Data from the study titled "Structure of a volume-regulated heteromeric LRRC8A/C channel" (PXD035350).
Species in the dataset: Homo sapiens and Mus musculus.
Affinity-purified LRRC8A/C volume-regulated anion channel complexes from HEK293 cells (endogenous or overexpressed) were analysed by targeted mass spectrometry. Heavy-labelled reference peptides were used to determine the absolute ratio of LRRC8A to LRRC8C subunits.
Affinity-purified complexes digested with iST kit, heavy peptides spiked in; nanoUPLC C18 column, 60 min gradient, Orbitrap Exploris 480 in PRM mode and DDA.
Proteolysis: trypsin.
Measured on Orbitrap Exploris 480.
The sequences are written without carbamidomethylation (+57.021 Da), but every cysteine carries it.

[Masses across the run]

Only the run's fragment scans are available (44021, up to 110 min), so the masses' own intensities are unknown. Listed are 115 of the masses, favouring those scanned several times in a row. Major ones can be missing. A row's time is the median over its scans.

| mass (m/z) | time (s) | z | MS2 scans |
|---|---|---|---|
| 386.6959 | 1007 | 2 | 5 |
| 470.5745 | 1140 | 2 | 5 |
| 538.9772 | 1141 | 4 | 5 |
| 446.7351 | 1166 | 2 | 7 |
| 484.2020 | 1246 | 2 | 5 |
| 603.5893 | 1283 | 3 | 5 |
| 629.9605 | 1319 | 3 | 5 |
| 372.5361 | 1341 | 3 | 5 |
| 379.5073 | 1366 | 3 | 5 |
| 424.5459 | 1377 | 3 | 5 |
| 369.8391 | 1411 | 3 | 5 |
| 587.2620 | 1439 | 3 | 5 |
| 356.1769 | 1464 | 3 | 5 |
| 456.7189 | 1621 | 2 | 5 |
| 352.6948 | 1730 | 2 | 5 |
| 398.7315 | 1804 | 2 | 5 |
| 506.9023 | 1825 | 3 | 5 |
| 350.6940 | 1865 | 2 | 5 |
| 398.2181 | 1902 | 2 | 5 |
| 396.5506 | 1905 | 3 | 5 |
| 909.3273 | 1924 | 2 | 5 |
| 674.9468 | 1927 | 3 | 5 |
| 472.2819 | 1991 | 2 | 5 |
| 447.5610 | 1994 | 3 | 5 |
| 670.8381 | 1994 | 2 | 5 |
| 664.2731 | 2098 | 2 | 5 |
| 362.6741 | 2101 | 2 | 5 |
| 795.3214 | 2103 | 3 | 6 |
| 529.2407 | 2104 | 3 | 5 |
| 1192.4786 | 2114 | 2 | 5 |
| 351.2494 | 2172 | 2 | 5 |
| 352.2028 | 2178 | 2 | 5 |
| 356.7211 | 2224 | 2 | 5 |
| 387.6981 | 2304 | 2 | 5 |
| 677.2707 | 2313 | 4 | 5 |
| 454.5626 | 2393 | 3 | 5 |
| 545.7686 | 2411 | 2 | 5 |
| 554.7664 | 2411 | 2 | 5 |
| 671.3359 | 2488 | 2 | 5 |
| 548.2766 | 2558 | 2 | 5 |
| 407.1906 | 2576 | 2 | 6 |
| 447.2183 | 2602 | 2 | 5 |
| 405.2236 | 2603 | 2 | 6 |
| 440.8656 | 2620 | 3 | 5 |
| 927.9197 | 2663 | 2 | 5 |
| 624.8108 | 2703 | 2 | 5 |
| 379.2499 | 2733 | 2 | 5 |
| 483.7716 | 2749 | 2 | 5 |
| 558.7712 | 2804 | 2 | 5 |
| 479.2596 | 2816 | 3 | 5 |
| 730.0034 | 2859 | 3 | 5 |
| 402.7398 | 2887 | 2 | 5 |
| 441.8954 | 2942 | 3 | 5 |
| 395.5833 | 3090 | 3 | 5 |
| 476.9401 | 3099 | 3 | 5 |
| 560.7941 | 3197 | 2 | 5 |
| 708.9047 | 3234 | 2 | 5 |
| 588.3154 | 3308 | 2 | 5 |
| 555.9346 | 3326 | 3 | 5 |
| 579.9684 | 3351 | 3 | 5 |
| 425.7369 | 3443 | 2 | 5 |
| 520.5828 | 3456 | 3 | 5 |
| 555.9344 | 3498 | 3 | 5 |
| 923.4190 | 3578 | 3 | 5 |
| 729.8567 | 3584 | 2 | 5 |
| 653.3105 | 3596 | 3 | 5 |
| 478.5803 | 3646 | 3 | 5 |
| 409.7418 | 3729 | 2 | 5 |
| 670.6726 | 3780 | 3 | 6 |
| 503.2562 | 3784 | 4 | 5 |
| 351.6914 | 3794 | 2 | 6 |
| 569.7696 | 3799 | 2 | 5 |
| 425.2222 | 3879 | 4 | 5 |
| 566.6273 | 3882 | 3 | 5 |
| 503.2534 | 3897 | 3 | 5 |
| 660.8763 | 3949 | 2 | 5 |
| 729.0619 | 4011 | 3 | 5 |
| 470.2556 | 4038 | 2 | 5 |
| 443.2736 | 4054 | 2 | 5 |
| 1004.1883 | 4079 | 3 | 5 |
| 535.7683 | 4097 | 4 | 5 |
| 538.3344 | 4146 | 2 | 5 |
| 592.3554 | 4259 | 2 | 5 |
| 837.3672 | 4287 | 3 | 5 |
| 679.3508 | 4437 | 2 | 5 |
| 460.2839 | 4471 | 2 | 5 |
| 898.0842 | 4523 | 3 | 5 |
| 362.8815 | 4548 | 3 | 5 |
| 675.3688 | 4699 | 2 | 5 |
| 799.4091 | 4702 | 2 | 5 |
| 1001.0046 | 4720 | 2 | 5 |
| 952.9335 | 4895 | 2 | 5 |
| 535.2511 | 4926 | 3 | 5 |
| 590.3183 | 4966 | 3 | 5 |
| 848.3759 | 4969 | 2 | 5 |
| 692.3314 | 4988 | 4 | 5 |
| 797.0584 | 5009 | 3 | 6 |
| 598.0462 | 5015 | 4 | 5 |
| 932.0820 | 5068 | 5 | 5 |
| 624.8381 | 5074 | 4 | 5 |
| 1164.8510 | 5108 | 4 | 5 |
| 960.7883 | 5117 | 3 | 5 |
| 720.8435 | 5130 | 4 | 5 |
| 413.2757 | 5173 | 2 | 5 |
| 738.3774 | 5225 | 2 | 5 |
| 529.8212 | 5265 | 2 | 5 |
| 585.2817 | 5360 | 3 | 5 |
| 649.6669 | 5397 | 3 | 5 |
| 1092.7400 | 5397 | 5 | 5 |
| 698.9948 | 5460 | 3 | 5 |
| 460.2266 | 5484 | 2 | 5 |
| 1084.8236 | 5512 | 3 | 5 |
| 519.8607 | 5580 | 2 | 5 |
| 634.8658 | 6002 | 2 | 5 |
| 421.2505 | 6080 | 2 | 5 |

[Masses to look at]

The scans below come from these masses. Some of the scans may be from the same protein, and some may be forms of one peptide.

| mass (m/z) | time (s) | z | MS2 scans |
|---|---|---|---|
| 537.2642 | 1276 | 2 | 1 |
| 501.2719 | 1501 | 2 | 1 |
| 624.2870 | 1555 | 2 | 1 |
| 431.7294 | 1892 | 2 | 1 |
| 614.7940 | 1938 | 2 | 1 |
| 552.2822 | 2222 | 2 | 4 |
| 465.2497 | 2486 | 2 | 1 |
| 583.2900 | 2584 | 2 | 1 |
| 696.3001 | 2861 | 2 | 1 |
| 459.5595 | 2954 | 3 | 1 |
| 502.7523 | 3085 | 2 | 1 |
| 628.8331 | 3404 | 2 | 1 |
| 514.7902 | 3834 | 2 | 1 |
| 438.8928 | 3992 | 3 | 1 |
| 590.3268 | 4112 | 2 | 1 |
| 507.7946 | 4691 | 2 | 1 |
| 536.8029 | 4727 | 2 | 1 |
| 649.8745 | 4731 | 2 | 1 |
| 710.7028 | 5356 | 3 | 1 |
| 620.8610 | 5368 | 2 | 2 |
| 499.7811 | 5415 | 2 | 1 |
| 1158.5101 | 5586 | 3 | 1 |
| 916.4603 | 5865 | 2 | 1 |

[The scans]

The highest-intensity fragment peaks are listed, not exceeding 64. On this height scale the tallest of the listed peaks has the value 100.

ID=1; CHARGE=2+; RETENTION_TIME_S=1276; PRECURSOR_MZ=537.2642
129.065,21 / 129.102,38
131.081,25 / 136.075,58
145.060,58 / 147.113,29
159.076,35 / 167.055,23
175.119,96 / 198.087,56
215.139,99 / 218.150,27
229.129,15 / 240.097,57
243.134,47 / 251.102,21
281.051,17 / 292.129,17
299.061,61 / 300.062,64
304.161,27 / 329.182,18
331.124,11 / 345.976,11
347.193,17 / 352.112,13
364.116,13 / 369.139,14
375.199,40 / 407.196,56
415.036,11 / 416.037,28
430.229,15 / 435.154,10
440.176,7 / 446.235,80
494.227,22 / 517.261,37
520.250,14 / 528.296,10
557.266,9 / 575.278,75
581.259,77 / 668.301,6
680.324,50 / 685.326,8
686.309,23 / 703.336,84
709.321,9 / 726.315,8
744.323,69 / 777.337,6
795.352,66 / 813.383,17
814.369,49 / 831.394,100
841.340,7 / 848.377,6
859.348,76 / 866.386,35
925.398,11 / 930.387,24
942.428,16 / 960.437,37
Candidate: LEQQEAAER
Assignment confidence: 99%
Also possible: none found
Source protein: Leucine-rich repeat-containing protein 45 (LRRC45, Q96CN5)
Labelled peaks: y1 at 175.119 | y2 at 304.161 | y3 at 375.199 | y4 at 446.235 | y5 at 575.278 | y6 at 703.336 | y7 at 831.394 | y8 at 960.437 | b2 at 243.134 | y5-18 at 557.266 | y6-18 at 685.326 | y6-17 at 686.309 | y7-18 at 813.383 | y7-17 at 814.369 | y7-18^2 at 407.196 | y8-18 at 942.428 | a2 at 215.139
Probable co-eluting peptide: GSADYSM(+15.99)EAK, 2+, precursor 537.72. Ions: b2 at 145.060 | y1 at 147.113 | y2 at 218.150 | b4 at 331.124 | y3 at 347.193 | y4 at 494.227 | y5 at 581.259 | y6 at 744.323 | y7 at 859.348 | y8 at 930.387

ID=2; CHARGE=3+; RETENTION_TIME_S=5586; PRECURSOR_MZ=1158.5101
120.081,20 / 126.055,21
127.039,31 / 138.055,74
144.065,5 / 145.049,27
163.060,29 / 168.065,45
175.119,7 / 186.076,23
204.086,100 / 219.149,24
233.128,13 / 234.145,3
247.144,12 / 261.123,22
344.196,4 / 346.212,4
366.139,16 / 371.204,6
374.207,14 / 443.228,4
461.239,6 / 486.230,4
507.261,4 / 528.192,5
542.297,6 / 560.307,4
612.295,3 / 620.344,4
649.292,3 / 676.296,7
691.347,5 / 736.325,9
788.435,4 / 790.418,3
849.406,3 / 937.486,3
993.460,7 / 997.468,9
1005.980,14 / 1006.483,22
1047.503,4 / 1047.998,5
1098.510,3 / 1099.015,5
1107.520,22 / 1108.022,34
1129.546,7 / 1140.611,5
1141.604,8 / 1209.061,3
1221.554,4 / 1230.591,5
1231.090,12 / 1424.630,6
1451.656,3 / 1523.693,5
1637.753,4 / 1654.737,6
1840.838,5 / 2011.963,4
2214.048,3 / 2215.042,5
Candidate: unassigned

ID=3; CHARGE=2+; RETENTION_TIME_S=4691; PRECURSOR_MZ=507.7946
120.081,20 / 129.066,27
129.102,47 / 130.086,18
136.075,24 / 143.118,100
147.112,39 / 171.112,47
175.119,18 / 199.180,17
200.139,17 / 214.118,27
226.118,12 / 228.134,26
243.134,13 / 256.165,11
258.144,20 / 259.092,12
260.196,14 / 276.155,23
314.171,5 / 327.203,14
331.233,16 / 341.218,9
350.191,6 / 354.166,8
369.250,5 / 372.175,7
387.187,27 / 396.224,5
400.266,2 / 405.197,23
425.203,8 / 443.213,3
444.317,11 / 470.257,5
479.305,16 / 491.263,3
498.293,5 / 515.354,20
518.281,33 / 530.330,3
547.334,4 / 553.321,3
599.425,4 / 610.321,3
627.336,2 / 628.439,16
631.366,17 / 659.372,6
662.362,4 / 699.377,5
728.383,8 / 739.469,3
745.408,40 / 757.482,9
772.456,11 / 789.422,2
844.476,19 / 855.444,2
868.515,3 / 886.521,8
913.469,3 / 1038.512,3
Candidate: GAEELALALK
Assignment confidence: 99%
Also possible: none found
Source protein: Leucine-rich repeat-containing protein 45 (LRRC45, Q96CN5)
Labelled peaks: y1 at 147.112 | y2 at 260.196 | y3 at 331.233 | y4 at 444.317 | y5 at 515.354 | y6 at 628.439 | y7 at 757.482 | y8 at 886.521 | b2 at 129.066 | y1-18 at 129.102 | y1-17 at 130.086 | y7-18 at 739.469 | y8-18 at 868.515

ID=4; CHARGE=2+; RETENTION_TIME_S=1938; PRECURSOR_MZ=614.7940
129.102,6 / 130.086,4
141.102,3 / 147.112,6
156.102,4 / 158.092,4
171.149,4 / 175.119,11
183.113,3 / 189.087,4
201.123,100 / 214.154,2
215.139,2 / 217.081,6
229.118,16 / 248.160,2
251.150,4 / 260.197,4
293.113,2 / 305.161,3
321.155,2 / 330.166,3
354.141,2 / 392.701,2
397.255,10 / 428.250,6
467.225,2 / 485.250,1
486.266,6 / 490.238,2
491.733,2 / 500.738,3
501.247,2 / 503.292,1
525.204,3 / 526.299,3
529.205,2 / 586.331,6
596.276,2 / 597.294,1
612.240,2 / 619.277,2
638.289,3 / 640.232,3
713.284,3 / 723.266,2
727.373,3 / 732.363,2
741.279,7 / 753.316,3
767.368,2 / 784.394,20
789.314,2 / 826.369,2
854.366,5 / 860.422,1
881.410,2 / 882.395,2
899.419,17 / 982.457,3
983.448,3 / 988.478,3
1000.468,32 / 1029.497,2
Candidate: DITDGNSEHLK
Assignment confidence: 99%
Also possible: none found
Source protein: Vesicular integral-membrane protein VIP36 (LMAN2, Q12907)
Labelled peaks: y1 at 147.112 | y2 at 260.197 | y3 at 397.255 | y4 at 526.299 | y6 at 727.373 | y7 at 784.394 | y7^2 at 392.701 | y8 at 899.419 | y9 at 1000.468 | y9^2 at 500.738 | b2 at 229.118 | b3 at 330.166 | y1-18 at 129.102 | y1-17 at 130.086 | y7-17 at 767.368 | y8-18 at 881.410 | y8-17 at 882.395 | y9-18 at 982.457 | y9-17 at 983.448 | y9-18^2 at 491.733 | a2 at 201.123 | TD-28 internal at 189.087 | IT internal at 215.139 | TD internal at 217.081 | HL internal at 251.150 | SEH internal at 354.141 | SEHL internal at 467.225

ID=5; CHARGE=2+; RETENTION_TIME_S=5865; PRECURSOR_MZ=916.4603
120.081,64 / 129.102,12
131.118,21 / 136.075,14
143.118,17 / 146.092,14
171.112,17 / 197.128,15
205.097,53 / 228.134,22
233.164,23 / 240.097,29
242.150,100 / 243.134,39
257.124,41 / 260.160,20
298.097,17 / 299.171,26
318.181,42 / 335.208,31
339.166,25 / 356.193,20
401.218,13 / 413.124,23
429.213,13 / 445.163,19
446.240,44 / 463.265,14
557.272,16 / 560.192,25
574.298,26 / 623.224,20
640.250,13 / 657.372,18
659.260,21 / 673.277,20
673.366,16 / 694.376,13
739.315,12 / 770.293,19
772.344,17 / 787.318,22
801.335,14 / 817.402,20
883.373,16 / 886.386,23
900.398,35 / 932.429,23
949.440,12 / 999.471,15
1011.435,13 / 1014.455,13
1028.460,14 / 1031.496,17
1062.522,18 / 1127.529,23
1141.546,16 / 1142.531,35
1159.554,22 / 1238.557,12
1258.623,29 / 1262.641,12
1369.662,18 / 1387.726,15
Candidate: LQNAMTESGVMLREPR
Assignment confidence: 90%
Also possible: none found
Source protein: Large ribosomal subunit protein uL18m (Mrpl18, Q9CQL5, Mus musculus)
Labelled peaks: y3 at 401.218 | b2 at 242.150 | b3 at 356.193 | b9 at 932.429 | b10 at 1031.496 | b3-17 at 339.166 | b10-17 at 1014.455

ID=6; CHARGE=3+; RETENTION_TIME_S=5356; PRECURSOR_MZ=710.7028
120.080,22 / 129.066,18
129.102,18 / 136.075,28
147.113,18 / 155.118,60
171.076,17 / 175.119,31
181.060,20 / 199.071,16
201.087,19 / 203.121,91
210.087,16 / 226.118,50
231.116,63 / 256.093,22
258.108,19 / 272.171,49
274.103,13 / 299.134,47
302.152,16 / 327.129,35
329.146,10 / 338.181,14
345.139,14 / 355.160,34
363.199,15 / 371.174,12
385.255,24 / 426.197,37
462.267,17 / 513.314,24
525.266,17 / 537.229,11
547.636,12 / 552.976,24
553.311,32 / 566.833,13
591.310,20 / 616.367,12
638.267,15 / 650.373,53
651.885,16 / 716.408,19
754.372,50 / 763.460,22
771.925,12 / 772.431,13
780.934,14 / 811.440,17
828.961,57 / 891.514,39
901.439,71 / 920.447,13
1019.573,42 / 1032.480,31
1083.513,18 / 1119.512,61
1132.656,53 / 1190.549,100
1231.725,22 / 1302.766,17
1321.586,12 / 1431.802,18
Candidate: ESGAEPQEAVLQQLHQLPR
Assignment confidence: 99%
Also possible: none found
Source protein: Leucine-rich repeat-containing protein 45 (LRRC45, Q96CN5)
Labelled peaks: y1 at 175.119 | y2 at 272.171 | y3 at 385.255 | y4 at 513.314 | y5 at 650.373 | y6 at 763.460 | y7 at 891.514 | y8 at 1019.573 | y9 at 1132.656 | y9^2 at 566.833 | y10 at 1231.725 | y10^2 at 616.367 | y11 at 1302.766 | y11^2 at 651.885 | y12 at 1431.802 | y12^2 at 716.408 | y14^2 at 828.961 | b3 at 274.103 | b4 at 345.139 | y13-17^2 at 771.925 | b2-18 at 199.071 | b3-18 at 256.093 | b4-18 at 327.129 | GAE internal at 258.108 | QEA internal at 329.146 | EPQ internal at 355.160 | AEPQ internal at 426.197 | PQEAV internal at 525.266 | y13-17^2+i at 772.431

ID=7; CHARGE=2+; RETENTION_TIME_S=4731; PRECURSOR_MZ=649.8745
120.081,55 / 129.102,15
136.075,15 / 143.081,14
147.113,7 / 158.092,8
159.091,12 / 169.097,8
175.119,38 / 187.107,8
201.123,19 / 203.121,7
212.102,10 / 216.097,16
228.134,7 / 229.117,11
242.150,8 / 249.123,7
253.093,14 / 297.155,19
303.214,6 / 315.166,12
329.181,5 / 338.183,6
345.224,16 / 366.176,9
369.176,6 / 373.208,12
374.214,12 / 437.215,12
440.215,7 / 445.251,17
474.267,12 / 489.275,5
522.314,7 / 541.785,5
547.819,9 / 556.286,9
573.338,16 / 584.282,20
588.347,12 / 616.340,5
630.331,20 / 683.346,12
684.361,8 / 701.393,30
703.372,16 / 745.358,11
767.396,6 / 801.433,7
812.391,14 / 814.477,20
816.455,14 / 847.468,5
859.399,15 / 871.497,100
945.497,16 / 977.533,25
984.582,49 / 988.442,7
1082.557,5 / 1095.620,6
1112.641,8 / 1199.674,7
Candidate: VSQLGLQVEGLR
Assignment confidence: 99%
Also possible: none found
Source protein: Leucine-rich repeat-containing protein 45 (LRRC45, Q96CN5)
Labelled peaks: y1 at 175.119 | y3 at 345.224 | y4 at 474.267 | y5 at 573.338 | y6 at 701.393 | y7 at 814.477 | y8 at 871.497 | y9 at 984.582 | y10 at 1112.641 | y11 at 1199.674 | b2 at 187.107 | b3 at 315.166 | y1-17 at 158.092 | y6-17 at 684.361 | y10-17 at 1095.620 | y10-18^2 at 547.819 | b2-18 at 169.097 | b3-18 at 297.155 | VE-28 internal at 201.123 | SQ internal at 216.097 | QV internal at 228.134 | VE internal at 229.117 | QL internal at 242.150 | SQL internal at 329.181

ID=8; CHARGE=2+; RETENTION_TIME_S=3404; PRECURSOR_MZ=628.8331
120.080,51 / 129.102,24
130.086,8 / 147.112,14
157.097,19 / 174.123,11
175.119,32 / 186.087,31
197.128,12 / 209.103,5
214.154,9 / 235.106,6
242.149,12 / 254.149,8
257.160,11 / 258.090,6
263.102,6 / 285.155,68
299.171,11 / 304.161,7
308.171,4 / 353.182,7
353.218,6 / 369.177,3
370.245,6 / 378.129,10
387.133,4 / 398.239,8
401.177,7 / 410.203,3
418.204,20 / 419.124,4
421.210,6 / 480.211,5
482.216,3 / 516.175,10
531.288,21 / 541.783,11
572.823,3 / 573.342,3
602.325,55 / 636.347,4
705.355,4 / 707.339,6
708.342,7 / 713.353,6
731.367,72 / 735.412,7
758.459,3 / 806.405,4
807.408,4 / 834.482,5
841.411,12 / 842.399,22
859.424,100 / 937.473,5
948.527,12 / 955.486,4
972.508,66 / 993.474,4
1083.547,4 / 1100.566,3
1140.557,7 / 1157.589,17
Candidate: VGQLQEALNER
Assignment confidence: 99%
Also possible: none found
Source protein: Leucine-rich repeat-containing protein 45 (LRRC45, Q96CN5)
Labelled peaks: y1 at 175.119 | y2 at 304.161 | y3 at 418.204 | y4 at 531.288 | y5 at 602.325 | y6 at 731.367 | y7 at 859.424 | y8 at 972.508 | y9 at 1100.566 | y10 at 1157.589 | b2 at 157.097 | b3 at 285.155 | b4 at 398.239 | y3-17 at 401.177 | y6-18 at 713.353 | y7-18 at 841.411 | y7-17 at 842.399 | y7-18^2 at 421.210 | y8-17 at 955.486 | y9-17 at 1083.547 | y9-18^2 at 541.783 | y10-17 at 1140.557 | a2 at 129.102 | a3 at 257.160 | a4 at 370.245 | GQ internal at 186.087 | QL-28 internal at 214.154 | QL internal at 242.149 | GQL internal at 299.171
Probable co-eluting peptide: FDDAVVQSDMK, 2+, precursor 627.79. Ions: y1 at 147.112 | b2 at 263.102 | b3 at 378.129 | y4 at 480.211 | y6 at 707.339 | y7 at 806.405

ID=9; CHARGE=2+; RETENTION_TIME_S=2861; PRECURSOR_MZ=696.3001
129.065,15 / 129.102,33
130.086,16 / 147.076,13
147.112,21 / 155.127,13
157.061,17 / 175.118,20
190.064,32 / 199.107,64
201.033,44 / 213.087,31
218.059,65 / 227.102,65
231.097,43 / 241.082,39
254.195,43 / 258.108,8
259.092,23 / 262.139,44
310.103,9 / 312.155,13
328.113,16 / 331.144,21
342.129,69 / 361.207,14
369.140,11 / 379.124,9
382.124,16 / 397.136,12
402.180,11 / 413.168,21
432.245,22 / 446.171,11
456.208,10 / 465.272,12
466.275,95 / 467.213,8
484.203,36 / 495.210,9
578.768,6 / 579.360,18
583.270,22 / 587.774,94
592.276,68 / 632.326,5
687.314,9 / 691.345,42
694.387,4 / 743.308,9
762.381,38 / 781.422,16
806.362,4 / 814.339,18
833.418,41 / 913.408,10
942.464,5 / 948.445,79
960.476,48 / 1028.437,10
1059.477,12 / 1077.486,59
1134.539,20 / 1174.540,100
Candidate: GCPEDAAVCAVDK
Assignment confidence: 99%
Also possible: none found
Source protein: Cation-independent mannose-6-phosphate receptor (IGF2R, P11717)
Labelled peaks: y1 at 147.112 | y2 at 262.139 | y3 at 361.207 | y4 at 432.245 | y5 at 592.276 | y6 at 691.345 | y7 at 762.381 | y8 at 833.418 | y9 at 948.445 | y10 at 1077.486 | y11 at 1174.540 | y11^2 at 587.774 | b2 at 218.059 | y1-18 at 129.102 | y1-17 at 130.086 | y10-18 at 1059.477 | y11-18^2 at 578.768 | a2 at 190.064 | PE-28 internal at 199.107 | PE internal at 227.102 | DAA internal at 258.108 | AVC internal at 331.144 | PED internal at 342.129 | AAVC internal at 402.180 | PEDA internal at 413.168 | CAVD internal at 446.171 | PEDAA internal at 484.203 | PEDAAV internal at 583.270

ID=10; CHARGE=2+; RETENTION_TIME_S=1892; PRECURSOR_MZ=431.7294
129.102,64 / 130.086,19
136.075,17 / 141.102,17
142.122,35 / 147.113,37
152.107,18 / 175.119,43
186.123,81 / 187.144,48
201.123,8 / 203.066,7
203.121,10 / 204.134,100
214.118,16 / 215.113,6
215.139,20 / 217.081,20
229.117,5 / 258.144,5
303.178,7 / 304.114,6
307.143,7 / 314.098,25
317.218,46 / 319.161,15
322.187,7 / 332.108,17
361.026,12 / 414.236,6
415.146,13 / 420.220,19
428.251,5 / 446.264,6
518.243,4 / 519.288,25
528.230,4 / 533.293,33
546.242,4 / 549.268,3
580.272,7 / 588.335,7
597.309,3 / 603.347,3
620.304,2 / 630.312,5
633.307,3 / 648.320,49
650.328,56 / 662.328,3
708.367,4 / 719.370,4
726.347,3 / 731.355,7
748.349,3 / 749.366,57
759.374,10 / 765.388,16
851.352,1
Candidate: LTDSELGK
Assignment confidence: 99%
Also possible: none found
Source protein: Vacuolar protein sorting-associated protein 54 (VPS54, Q9P1Q0)
Labelled peaks: y1 at 147.113 | y2 at 204.134 | y3 at 317.218 | y4 at 446.264 | y5 at 533.293 | y6 at 648.320 | y7 at 749.366 | b2 at 215.139 | b5 at 546.242 | y1-18 at 129.102 | y1-17 at 130.086 | y2-18 at 186.123 | y4-18 at 428.251 | y5-18^2 at 258.144 | y6-18 at 630.312 | y7-18 at 731.355 | b5-18 at 528.230 | a2 at 187.144 | a5 at 518.243 | DS internal at 203.066 | TD internal at 217.081 | TDS internal at 304.114 | DSE-18 internal at 314.098 | DSE internal at 332.108

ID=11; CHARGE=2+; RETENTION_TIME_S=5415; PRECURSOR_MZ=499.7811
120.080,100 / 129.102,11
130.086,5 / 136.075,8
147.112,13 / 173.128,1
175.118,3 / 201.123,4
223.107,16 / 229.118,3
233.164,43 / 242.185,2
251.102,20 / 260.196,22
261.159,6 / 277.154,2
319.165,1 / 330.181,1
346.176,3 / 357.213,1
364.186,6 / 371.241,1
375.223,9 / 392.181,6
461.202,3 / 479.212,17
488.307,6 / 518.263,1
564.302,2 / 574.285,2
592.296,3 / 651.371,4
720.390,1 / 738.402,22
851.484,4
Candidate: no reliable match

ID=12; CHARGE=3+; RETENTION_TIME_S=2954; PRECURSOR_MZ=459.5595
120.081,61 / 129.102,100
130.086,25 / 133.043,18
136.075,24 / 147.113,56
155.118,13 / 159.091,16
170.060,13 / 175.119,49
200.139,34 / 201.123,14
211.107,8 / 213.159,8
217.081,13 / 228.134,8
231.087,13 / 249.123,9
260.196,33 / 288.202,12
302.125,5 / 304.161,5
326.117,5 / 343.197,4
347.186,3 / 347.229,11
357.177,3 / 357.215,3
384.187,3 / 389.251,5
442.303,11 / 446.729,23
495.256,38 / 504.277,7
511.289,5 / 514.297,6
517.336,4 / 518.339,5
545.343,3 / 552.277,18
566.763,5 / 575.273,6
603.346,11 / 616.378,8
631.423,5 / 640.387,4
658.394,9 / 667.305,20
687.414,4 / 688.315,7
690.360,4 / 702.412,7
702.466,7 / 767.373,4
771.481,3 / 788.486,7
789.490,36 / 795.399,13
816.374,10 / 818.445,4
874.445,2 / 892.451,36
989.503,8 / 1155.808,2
Candidate: NICPPKDTFER
Assignment confidence: 99%
Also possible: none found
Source protein: Vacuolar protein sorting-associated protein 54 (VPS54, Q9P1Q0)
Labelled peaks: y1 at 175.119 | y2 at 304.161 | y4 at 552.277 | y5 at 667.305 | y6 at 795.399 | y7 at 892.451 | y7^2 at 446.729 | y8 at 989.503 | y8^2 at 495.256 | y9^2 at 575.273 | b2 at 228.134 | y7-18 at 874.445 | y9-17^2 at 566.763 | b2-17 at 211.107 | a2 at 200.139 | imm(F) at 120.081 | imm(C(cam)) at 133.043

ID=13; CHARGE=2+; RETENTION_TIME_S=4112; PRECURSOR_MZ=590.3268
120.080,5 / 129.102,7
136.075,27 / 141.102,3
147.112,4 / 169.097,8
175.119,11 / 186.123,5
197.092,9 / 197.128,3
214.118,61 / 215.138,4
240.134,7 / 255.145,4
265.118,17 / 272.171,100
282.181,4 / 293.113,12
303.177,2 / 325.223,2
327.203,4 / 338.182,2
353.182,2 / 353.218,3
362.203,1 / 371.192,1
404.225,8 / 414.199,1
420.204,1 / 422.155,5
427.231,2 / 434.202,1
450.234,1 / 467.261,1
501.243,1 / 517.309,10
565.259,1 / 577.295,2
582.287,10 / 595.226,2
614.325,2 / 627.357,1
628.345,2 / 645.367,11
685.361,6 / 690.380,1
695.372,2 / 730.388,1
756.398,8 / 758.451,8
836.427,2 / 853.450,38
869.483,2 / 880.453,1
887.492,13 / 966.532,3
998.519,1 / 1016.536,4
Candidate: VNLPAALNDPR
Assignment confidence: 99%
Also possible: none found
Source protein: Vacuolar protein sorting-associated protein 54 (VPS54, Q9P1Q0)
Labelled peaks: y1 at 175.119 | y2 at 272.171 | y4 at 501.243 | y5 at 614.325 | y6 at 685.361 | y7 at 756.398 | y8 at 853.450 | y8^2 at 427.231 | y9 at 966.532 | b2 at 214.118 | b3 at 327.203 | y2-17 at 255.145 | y8-17 at 836.427 | b2-17 at 197.092 | a2 at 186.123 | PA-28 internal at 141.102 | PA internal at 169.097 | PAA internal at 240.134 | LPA internal at 282.181 | LPAA internal at 353.218 | ALND internal at 414.199 | PAALN internal at 467.261 | PAALND internal at 582.287
Probable co-eluting peptide: YEELQITAGR, 2+, precursor 590.30. Ions: b2 at 293.113 | y3 at 303.177 | y4 at 404.225 | b3 at 422.155 | y5 at 517.309 | y6 at 645.367 | y7 at 758.451 | y8 at 887.492 | y9 at 1016.536

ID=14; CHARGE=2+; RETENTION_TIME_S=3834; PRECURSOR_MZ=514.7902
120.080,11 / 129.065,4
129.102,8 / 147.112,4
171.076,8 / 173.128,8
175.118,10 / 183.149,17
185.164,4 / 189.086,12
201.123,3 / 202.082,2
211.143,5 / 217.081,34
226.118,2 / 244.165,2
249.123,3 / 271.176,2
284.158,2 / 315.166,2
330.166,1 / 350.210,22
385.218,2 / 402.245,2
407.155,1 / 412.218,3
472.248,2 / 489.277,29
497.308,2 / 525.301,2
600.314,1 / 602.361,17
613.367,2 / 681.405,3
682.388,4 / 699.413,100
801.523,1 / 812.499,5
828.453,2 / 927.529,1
Candidate: TDIPISNIR
Assignment confidence: 99%
Also possible: none found
Source protein: Dihydrolipoyllysine-residue acetyltransferase component of pyruvate dehydrogenase complex, mitochondrial (DLAT, P10515)
Labelled peaks: y1 at 175.118 | y3 at 402.245 | y4 at 489.277 | y5 at 602.361 | y6 at 699.413 | y6^2 at 350.210 | y7 at 812.499 | y8 at 927.529 | b2 at 217.081 | b3 at 330.166 | y2-17 at 271.176 | y3-17 at 385.218 | y4-17 at 472.248 | y6-18 at 681.405 | y6-17 at 682.388 | a2 at 189.086 | IS-28 internal at 173.128 | IP-28 internal at 183.149 | IS internal at 201.123 | SN internal at 202.082 | IP internal at 211.143 | ISN internal at 315.166 | PISN internal at 412.218 | PISNI internal at 525.301

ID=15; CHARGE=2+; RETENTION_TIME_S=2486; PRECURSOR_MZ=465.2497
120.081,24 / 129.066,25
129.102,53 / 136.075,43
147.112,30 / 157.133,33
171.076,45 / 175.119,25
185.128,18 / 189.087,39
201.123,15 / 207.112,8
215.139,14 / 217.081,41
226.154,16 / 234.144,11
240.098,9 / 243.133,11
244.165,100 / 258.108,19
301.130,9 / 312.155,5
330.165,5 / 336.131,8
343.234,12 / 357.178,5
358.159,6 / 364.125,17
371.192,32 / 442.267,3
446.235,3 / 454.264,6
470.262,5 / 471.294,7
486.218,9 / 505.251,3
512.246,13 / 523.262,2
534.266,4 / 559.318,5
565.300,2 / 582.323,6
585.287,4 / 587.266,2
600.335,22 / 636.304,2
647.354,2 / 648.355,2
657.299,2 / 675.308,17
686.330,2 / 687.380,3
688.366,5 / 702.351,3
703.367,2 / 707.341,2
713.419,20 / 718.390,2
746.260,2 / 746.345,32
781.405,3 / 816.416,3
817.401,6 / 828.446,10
Candidate: TDLEQVPK
Assignment confidence: 99%
Also possible: none found
Source protein: Vacuolar protein sorting-associated protein 54 (VPS54, Q9P1Q0)
Labelled peaks: y1 at 147.112 | y2 at 244.165 | y3 at 343.234 | y4 at 471.294 | y5 at 600.335 | y6 at 713.419 | y7 at 828.446 | b2 at 217.081 | b3 at 330.165 | b5 at 587.266 | b6 at 686.330 | y1-18 at 129.102 | y2-18 at 226.154 | y4-17 at 454.264 | y5-18 at 582.323 | b3-18 at 312.155 | a2 at 189.087 | EQV internal at 357.178 | DLE internal at 358.159 | LEQ internal at 371.192 | LEQV internal at 470.262 | DLEQ internal at 486.218

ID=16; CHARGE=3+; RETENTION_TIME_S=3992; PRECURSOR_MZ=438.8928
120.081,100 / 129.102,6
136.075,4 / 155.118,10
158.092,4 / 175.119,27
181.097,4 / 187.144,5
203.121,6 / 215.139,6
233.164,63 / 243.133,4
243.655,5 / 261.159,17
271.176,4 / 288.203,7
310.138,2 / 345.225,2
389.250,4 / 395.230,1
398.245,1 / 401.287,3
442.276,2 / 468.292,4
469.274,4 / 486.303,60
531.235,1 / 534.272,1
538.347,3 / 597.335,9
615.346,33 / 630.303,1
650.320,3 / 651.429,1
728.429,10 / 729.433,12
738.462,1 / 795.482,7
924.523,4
Candidate: VMCEGSLHILR
Assignment confidence: 99%
Also possible: none found
Source protein: Vacuolar protein sorting-associated protein 54 (VPS54, Q9P1Q0)
Labelled peaks: y1 at 175.119 | y2 at 288.203 | y3 at 401.287 | y4 at 538.347 | y5 at 651.429 | y6 at 738.462 | y7 at 795.482 | y7^2 at 398.245 | y8 at 924.523 | y1-17 at 158.092 | y2-17 at 271.176 | y9-17^2 at 534.272 | a2 at 203.121

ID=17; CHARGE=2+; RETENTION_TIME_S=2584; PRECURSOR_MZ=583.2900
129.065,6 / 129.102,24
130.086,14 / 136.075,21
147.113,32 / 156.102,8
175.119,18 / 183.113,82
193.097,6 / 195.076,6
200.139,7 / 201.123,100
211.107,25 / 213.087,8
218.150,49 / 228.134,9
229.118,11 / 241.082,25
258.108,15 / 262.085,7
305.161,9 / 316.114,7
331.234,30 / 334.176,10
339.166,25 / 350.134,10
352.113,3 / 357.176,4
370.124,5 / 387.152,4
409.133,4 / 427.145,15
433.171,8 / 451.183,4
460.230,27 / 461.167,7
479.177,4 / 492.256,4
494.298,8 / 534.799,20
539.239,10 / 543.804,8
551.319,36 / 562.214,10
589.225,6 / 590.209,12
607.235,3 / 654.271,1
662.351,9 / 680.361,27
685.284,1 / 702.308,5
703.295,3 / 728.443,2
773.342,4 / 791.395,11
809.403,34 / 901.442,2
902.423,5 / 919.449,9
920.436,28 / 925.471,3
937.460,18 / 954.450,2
Candidate: EVQEEGYLAK
Assignment confidence: 99%
Also possible: none found
Source protein: Dihydrolipoyllysine-residue acetyltransferase component of pyruvate dehydrogenase complex, mitochondrial (DLAT, P10515)
Labelled peaks: y1 at 147.113 | y2 at 218.150 | y3 at 331.234 | y4 at 494.298 | y5 at 551.319 | y6 at 680.361 | y7 at 809.403 | y8 at 937.460 | b2 at 229.118 | b3 at 357.176 | y1-18 at 129.102 | y1-17 at 130.086 | y2-18 at 200.139 | y6-18 at 662.351 | y7-18 at 791.395 | y8-18 at 919.449 | y8-17 at 920.436 | y8-18^2 at 460.230 | b2-18 at 211.107 | b3-18 at 339.166 | b6-18 at 654.271 | a2 at 201.123 | VQ internal at 228.134 | QE internal at 258.108 | EEG internal at 316.114 | GYL internal at 334.176 | EGY internal at 350.134 | QEE internal at 387.152 | EEGY internal at 479.177 | imm(Y) at 136.075

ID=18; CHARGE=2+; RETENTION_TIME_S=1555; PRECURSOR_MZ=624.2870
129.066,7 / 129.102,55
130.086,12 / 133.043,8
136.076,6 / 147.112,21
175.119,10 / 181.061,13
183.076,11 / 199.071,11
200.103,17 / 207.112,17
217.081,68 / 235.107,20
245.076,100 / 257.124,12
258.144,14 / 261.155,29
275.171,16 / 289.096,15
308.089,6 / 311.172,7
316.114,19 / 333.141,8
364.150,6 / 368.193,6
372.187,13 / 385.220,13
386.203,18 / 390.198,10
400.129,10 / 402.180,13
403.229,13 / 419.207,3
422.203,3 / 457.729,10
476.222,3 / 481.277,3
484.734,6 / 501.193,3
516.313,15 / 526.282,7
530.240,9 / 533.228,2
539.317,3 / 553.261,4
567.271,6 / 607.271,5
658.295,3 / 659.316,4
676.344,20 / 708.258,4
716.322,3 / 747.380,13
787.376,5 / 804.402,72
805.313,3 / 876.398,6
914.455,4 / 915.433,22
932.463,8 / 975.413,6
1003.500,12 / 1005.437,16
Candidate: DEAQGACLQQK
Assignment confidence: 99%
Also possible: none found
Source protein: Leucine-rich repeat-containing protein 45 (LRRC45, Q96CN5)
Labelled peaks: y1 at 147.112 | y2 at 275.171 | y3 at 403.229 | y4 at 516.313 | y5 at 676.344 | y6 at 747.380 | y7 at 804.402 | y8 at 932.463 | y9 at 1003.500 | b2 at 245.076 | b3 at 316.114 | b5 at 501.193 | y1-18 at 129.102 | y1-17 at 130.086 | y2-17 at 258.144 | y3-18 at 385.220 | y3-17 at 386.203 | y5-17 at 659.316 | y7-17 at 787.376 | y8-17 at 915.433 | a2 at 217.081 | GA internal at 129.066 | AQ internal at 200.103 | QQ internal at 257.124 | GAC internal at 289.096 | CLQ internal at 402.180 | CLQQ internal at 530.240 | imm(C(cam)) at 133.043

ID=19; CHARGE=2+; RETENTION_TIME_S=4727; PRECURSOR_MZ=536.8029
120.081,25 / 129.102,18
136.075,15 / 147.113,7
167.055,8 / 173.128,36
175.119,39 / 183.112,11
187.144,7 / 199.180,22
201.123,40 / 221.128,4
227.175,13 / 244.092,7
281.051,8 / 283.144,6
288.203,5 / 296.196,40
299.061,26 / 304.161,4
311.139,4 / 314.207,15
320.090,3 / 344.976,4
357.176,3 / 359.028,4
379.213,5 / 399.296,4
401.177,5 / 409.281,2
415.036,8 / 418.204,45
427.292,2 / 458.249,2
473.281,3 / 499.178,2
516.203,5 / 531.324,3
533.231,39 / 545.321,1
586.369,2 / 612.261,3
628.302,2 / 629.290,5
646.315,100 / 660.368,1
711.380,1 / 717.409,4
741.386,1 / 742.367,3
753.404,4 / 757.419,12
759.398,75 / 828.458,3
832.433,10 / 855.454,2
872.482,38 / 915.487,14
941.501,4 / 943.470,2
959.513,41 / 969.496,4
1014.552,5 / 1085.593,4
Candidate: LSLLLDNER
Assignment confidence: 99%
Also possible: none found
Source protein: Vacuolar protein sorting-associated protein 54 (VPS54, Q9P1Q0)
Labelled peaks: y1 at 175.119 | y2 at 304.161 | y3 at 418.204 | y4 at 533.231 | y5 at 646.315 | y6 at 759.398 | y7 at 872.482 | y8 at 959.513 | b2 at 201.123 | b3 at 314.207 | b4 at 427.292 | y3-17 at 401.177 | y4-17 at 516.203 | y5-18 at 628.302 | y5-17 at 629.290 | y6-18 at 741.386 | y6-17 at 742.367 | y7-17 at 855.454 | y8-18 at 941.501 | b2-18 at 183.112 | b3-18 at 296.196 | b4-18 at 409.281 | a2 at 173.128 | a4 at 399.296 | LL-28 internal at 199.180 | LL internal at 227.175 | NE internal at 244.092

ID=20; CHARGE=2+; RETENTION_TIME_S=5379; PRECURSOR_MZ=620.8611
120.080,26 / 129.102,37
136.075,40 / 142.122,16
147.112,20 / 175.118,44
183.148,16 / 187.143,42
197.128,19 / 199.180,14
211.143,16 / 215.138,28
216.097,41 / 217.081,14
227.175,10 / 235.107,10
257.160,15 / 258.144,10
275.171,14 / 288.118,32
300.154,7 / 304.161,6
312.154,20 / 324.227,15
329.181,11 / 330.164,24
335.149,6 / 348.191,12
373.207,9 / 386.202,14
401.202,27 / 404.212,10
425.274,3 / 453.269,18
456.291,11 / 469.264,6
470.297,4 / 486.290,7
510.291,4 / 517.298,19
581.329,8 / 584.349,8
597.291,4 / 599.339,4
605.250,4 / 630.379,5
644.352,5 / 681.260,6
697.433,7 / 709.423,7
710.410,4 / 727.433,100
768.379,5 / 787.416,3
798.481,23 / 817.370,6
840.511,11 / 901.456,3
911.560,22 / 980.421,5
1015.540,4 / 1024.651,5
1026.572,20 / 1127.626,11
Candidate: LIINANAVAWR
Assignment confidence: 90%
Also possible: none found
Source protein: Centrosomal protein of 192 kDa (CEP192, Q8TEP8)
Labelled peaks: y1 at 175.118 | y7 at 787.416 | y8 at 901.456 | y10 at 1127.626 | b2 at 227.175 | b7 at 710.410 | a2 at 199.180

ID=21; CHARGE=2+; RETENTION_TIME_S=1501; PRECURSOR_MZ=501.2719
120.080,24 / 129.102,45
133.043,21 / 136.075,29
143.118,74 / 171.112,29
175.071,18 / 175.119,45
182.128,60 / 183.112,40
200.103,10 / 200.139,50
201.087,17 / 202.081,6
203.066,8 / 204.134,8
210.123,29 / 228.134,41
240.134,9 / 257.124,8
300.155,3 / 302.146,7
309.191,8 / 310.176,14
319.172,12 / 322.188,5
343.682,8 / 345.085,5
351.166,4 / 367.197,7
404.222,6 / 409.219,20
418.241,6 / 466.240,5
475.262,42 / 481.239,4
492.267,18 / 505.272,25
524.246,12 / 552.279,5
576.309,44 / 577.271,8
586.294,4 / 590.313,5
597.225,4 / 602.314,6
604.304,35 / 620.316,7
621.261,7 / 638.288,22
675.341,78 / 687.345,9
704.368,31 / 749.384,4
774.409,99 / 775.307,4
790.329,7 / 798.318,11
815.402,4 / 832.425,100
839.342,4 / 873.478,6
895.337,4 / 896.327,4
Candidate: QVVAEAQTR
Assignment confidence: 99%
Also possible: none found
Source protein: Leucine-rich repeat-containing protein 45 (LRRC45, Q96CN5)
Labelled peaks: y1 at 175.119 | y3 at 404.222 | y4 at 475.262 | y5 at 604.304 | y6 at 675.341 | y7 at 774.409 | y8 at 873.478 | b2 at 228.134 | y5-18 at 586.294 | b2-18 at 210.123 | b3-18 at 309.191 | b3-17 at 310.176 | a2 at 200.139 | p-18^2 at 492.267 | VAE internal at 300.155
Probable co-eluting peptide: DSCNDSFR, 2+, precursor 500.69. Ions: b2 at 203.066 | y2 at 322.188 | y3 at 409.219 | y4 at 524.246 | y5 at 638.288 | y6 at 798.318

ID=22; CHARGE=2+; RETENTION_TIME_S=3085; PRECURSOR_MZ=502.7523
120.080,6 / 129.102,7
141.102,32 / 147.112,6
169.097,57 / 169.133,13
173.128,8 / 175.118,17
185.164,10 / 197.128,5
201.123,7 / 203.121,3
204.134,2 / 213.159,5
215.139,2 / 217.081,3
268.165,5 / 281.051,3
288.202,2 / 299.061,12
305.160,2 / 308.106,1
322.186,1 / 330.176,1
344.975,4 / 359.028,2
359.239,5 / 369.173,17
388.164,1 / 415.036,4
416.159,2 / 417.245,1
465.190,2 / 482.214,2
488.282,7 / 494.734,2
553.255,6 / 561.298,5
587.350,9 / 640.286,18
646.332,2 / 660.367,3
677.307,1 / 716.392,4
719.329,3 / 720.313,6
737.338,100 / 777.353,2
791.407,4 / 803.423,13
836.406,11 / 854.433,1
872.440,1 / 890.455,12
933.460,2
Candidate: APVPSACFR
Assignment confidence: 99%
Also possible: none found
Source protein: Vacuolar protein sorting-associated protein 54 (VPS54, Q9P1Q0)
Labelled peaks: y1 at 175.118 | y2 at 322.186 | y3 at 482.214 | y4 at 553.255 | y5 at 640.286 | y6 at 737.338 | y6^2 at 369.173 | y7 at 836.406 | y8 at 933.460 | b2 at 169.097 | b3 at 268.165 | y2-17 at 305.160 | y3-17 at 465.190 | y6-18 at 719.329 | y6-17 at 720.313 | a2 at 141.102 | PV-28 internal at 169.133 | PV internal at 197.128 | CF internal at 308.106 | PSAC internal at 416.159 | imm(F) at 120.080
Probable co-eluting peptide: LSSEVEALR, 2+, precursor 502.27. Ions: b2 at 201.123 | y2 at 288.202 | y3 at 359.239 | y4 at 488.282 | y5 at 587.350 | y6 at 716.392 | y7 at 803.423 | y8 at 890.455

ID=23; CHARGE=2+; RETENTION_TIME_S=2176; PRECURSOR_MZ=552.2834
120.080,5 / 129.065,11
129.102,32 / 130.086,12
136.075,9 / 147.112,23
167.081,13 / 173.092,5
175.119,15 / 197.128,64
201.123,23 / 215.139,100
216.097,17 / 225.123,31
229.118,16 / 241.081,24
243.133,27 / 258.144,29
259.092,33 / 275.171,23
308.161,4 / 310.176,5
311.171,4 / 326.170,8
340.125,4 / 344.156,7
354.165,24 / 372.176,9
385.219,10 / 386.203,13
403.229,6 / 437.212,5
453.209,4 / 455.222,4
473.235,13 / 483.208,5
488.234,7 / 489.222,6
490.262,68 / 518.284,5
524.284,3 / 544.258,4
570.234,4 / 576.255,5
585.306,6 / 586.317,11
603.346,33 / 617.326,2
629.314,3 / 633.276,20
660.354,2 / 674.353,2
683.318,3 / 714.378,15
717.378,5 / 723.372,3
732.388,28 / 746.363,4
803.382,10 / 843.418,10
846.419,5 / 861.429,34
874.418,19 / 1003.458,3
Candidate: ELEEISQQK
Assignment confidence: 99%
Also possible: none found
Source protein: Vacuolar protein sorting-associated protein 54 (VPS54, Q9P1Q0)
Labelled peaks: y1 at 147.112 | y2 at 275.171 | y3 at 403.229 | y4 at 490.262 | y5 at 603.346 | y6 at 732.388 | y7 at 861.429 | b2 at 243.133 | b3 at 372.176 | y1-18 at 129.102 | y1-17 at 130.086 | y2-17 at 258.144 | y3-18 at 385.219 | y3-17 at 386.203 | y4-17 at 473.235 | y5-17 at 586.317 | y6-18 at 714.378 | y7-18 at 843.418 | b2-18 at 225.123 | b3-18 at 354.165 | b4-18 at 483.208 | b6-18 at 683.318 | a2 at 215.139 | IS internal at 201.123 | SQ internal at 216.097 | EE-18 internal at 241.081 | EE internal at 259.092 | SQQ internal at 344.156

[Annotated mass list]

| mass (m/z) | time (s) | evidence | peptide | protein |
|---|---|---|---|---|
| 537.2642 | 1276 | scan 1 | LEQQEAAER | LRRC45 |
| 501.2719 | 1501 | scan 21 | QVVAEAQTR | LRRC45 |
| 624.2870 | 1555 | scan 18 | DEAQGACLQQK | LRRC45 |
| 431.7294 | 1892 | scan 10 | LTDSELGK | VPS54 |
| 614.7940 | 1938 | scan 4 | DITDGNSEHLK | LMAN2 |
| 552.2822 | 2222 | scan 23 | ELEEISQQK | VPS54 |
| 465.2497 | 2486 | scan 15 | TDLEQVPK | VPS54 |
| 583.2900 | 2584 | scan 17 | EVQEEGYLAK | DLAT |
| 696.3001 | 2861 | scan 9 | GCPEDAAVCAVDK | IGF2R |
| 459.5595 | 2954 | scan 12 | NICPPKDTFER | VPS54 |
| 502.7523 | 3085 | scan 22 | APVPSACFR | VPS54 |
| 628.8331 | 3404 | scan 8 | VGQLQEALNER | LRRC45 |
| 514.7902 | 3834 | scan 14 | TDIPISNIR | DLAT |
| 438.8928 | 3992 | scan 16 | VMCEGSLHILR | VPS54 |
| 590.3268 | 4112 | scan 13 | VNLPAALNDPR | VPS54 |
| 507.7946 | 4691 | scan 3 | GAEELALALK | LRRC45 |
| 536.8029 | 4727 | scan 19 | LSLLLDNER | VPS54 |
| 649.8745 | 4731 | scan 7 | VSQLGLQVEGLR | LRRC45 |
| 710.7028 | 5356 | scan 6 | ESGAEPQEAVLQQLHQLPR | LRRC45 |
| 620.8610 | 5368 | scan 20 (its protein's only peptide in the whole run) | LIINANAVAWR | CEP192 (rests on one peptide) |
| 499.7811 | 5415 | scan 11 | no label | - |
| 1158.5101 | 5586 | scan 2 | no label | - |
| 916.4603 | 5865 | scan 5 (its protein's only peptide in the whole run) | LQNAMTESGVMLREPR | Mrpl18 (rests on one peptide) |

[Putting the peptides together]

- Scans 1, 3, 6, 7, 8, 18 and 21: 7 peptides of Leucine-rich repeat-containing protein 45 (LRRC45, Q96CN5). These scans cover residues 14-32, 160-169, 284-294, 346-354 and 517-548 of its 670 residues.
- Scans 10, 12, 13, 15, 16, 19, 22 and 23: 8 peptides of Vacuolar protein sorting-associated protein 54 (VPS54, Q9P1Q0). These scans cover residues 71-81, 136-146, 157-164, 265-275, 488-496, 587-594, 683-691 and 880-888 of its 977 residues.
- Scans 14 and 17: 2 peptides of Dihydrolipoyllysine-residue acetyltransferase component of pyruvate dehydrogenase complex, mitochondrial (DLAT, P10515). These scans cover residues 265-274 and 421-429 of its 647 residues.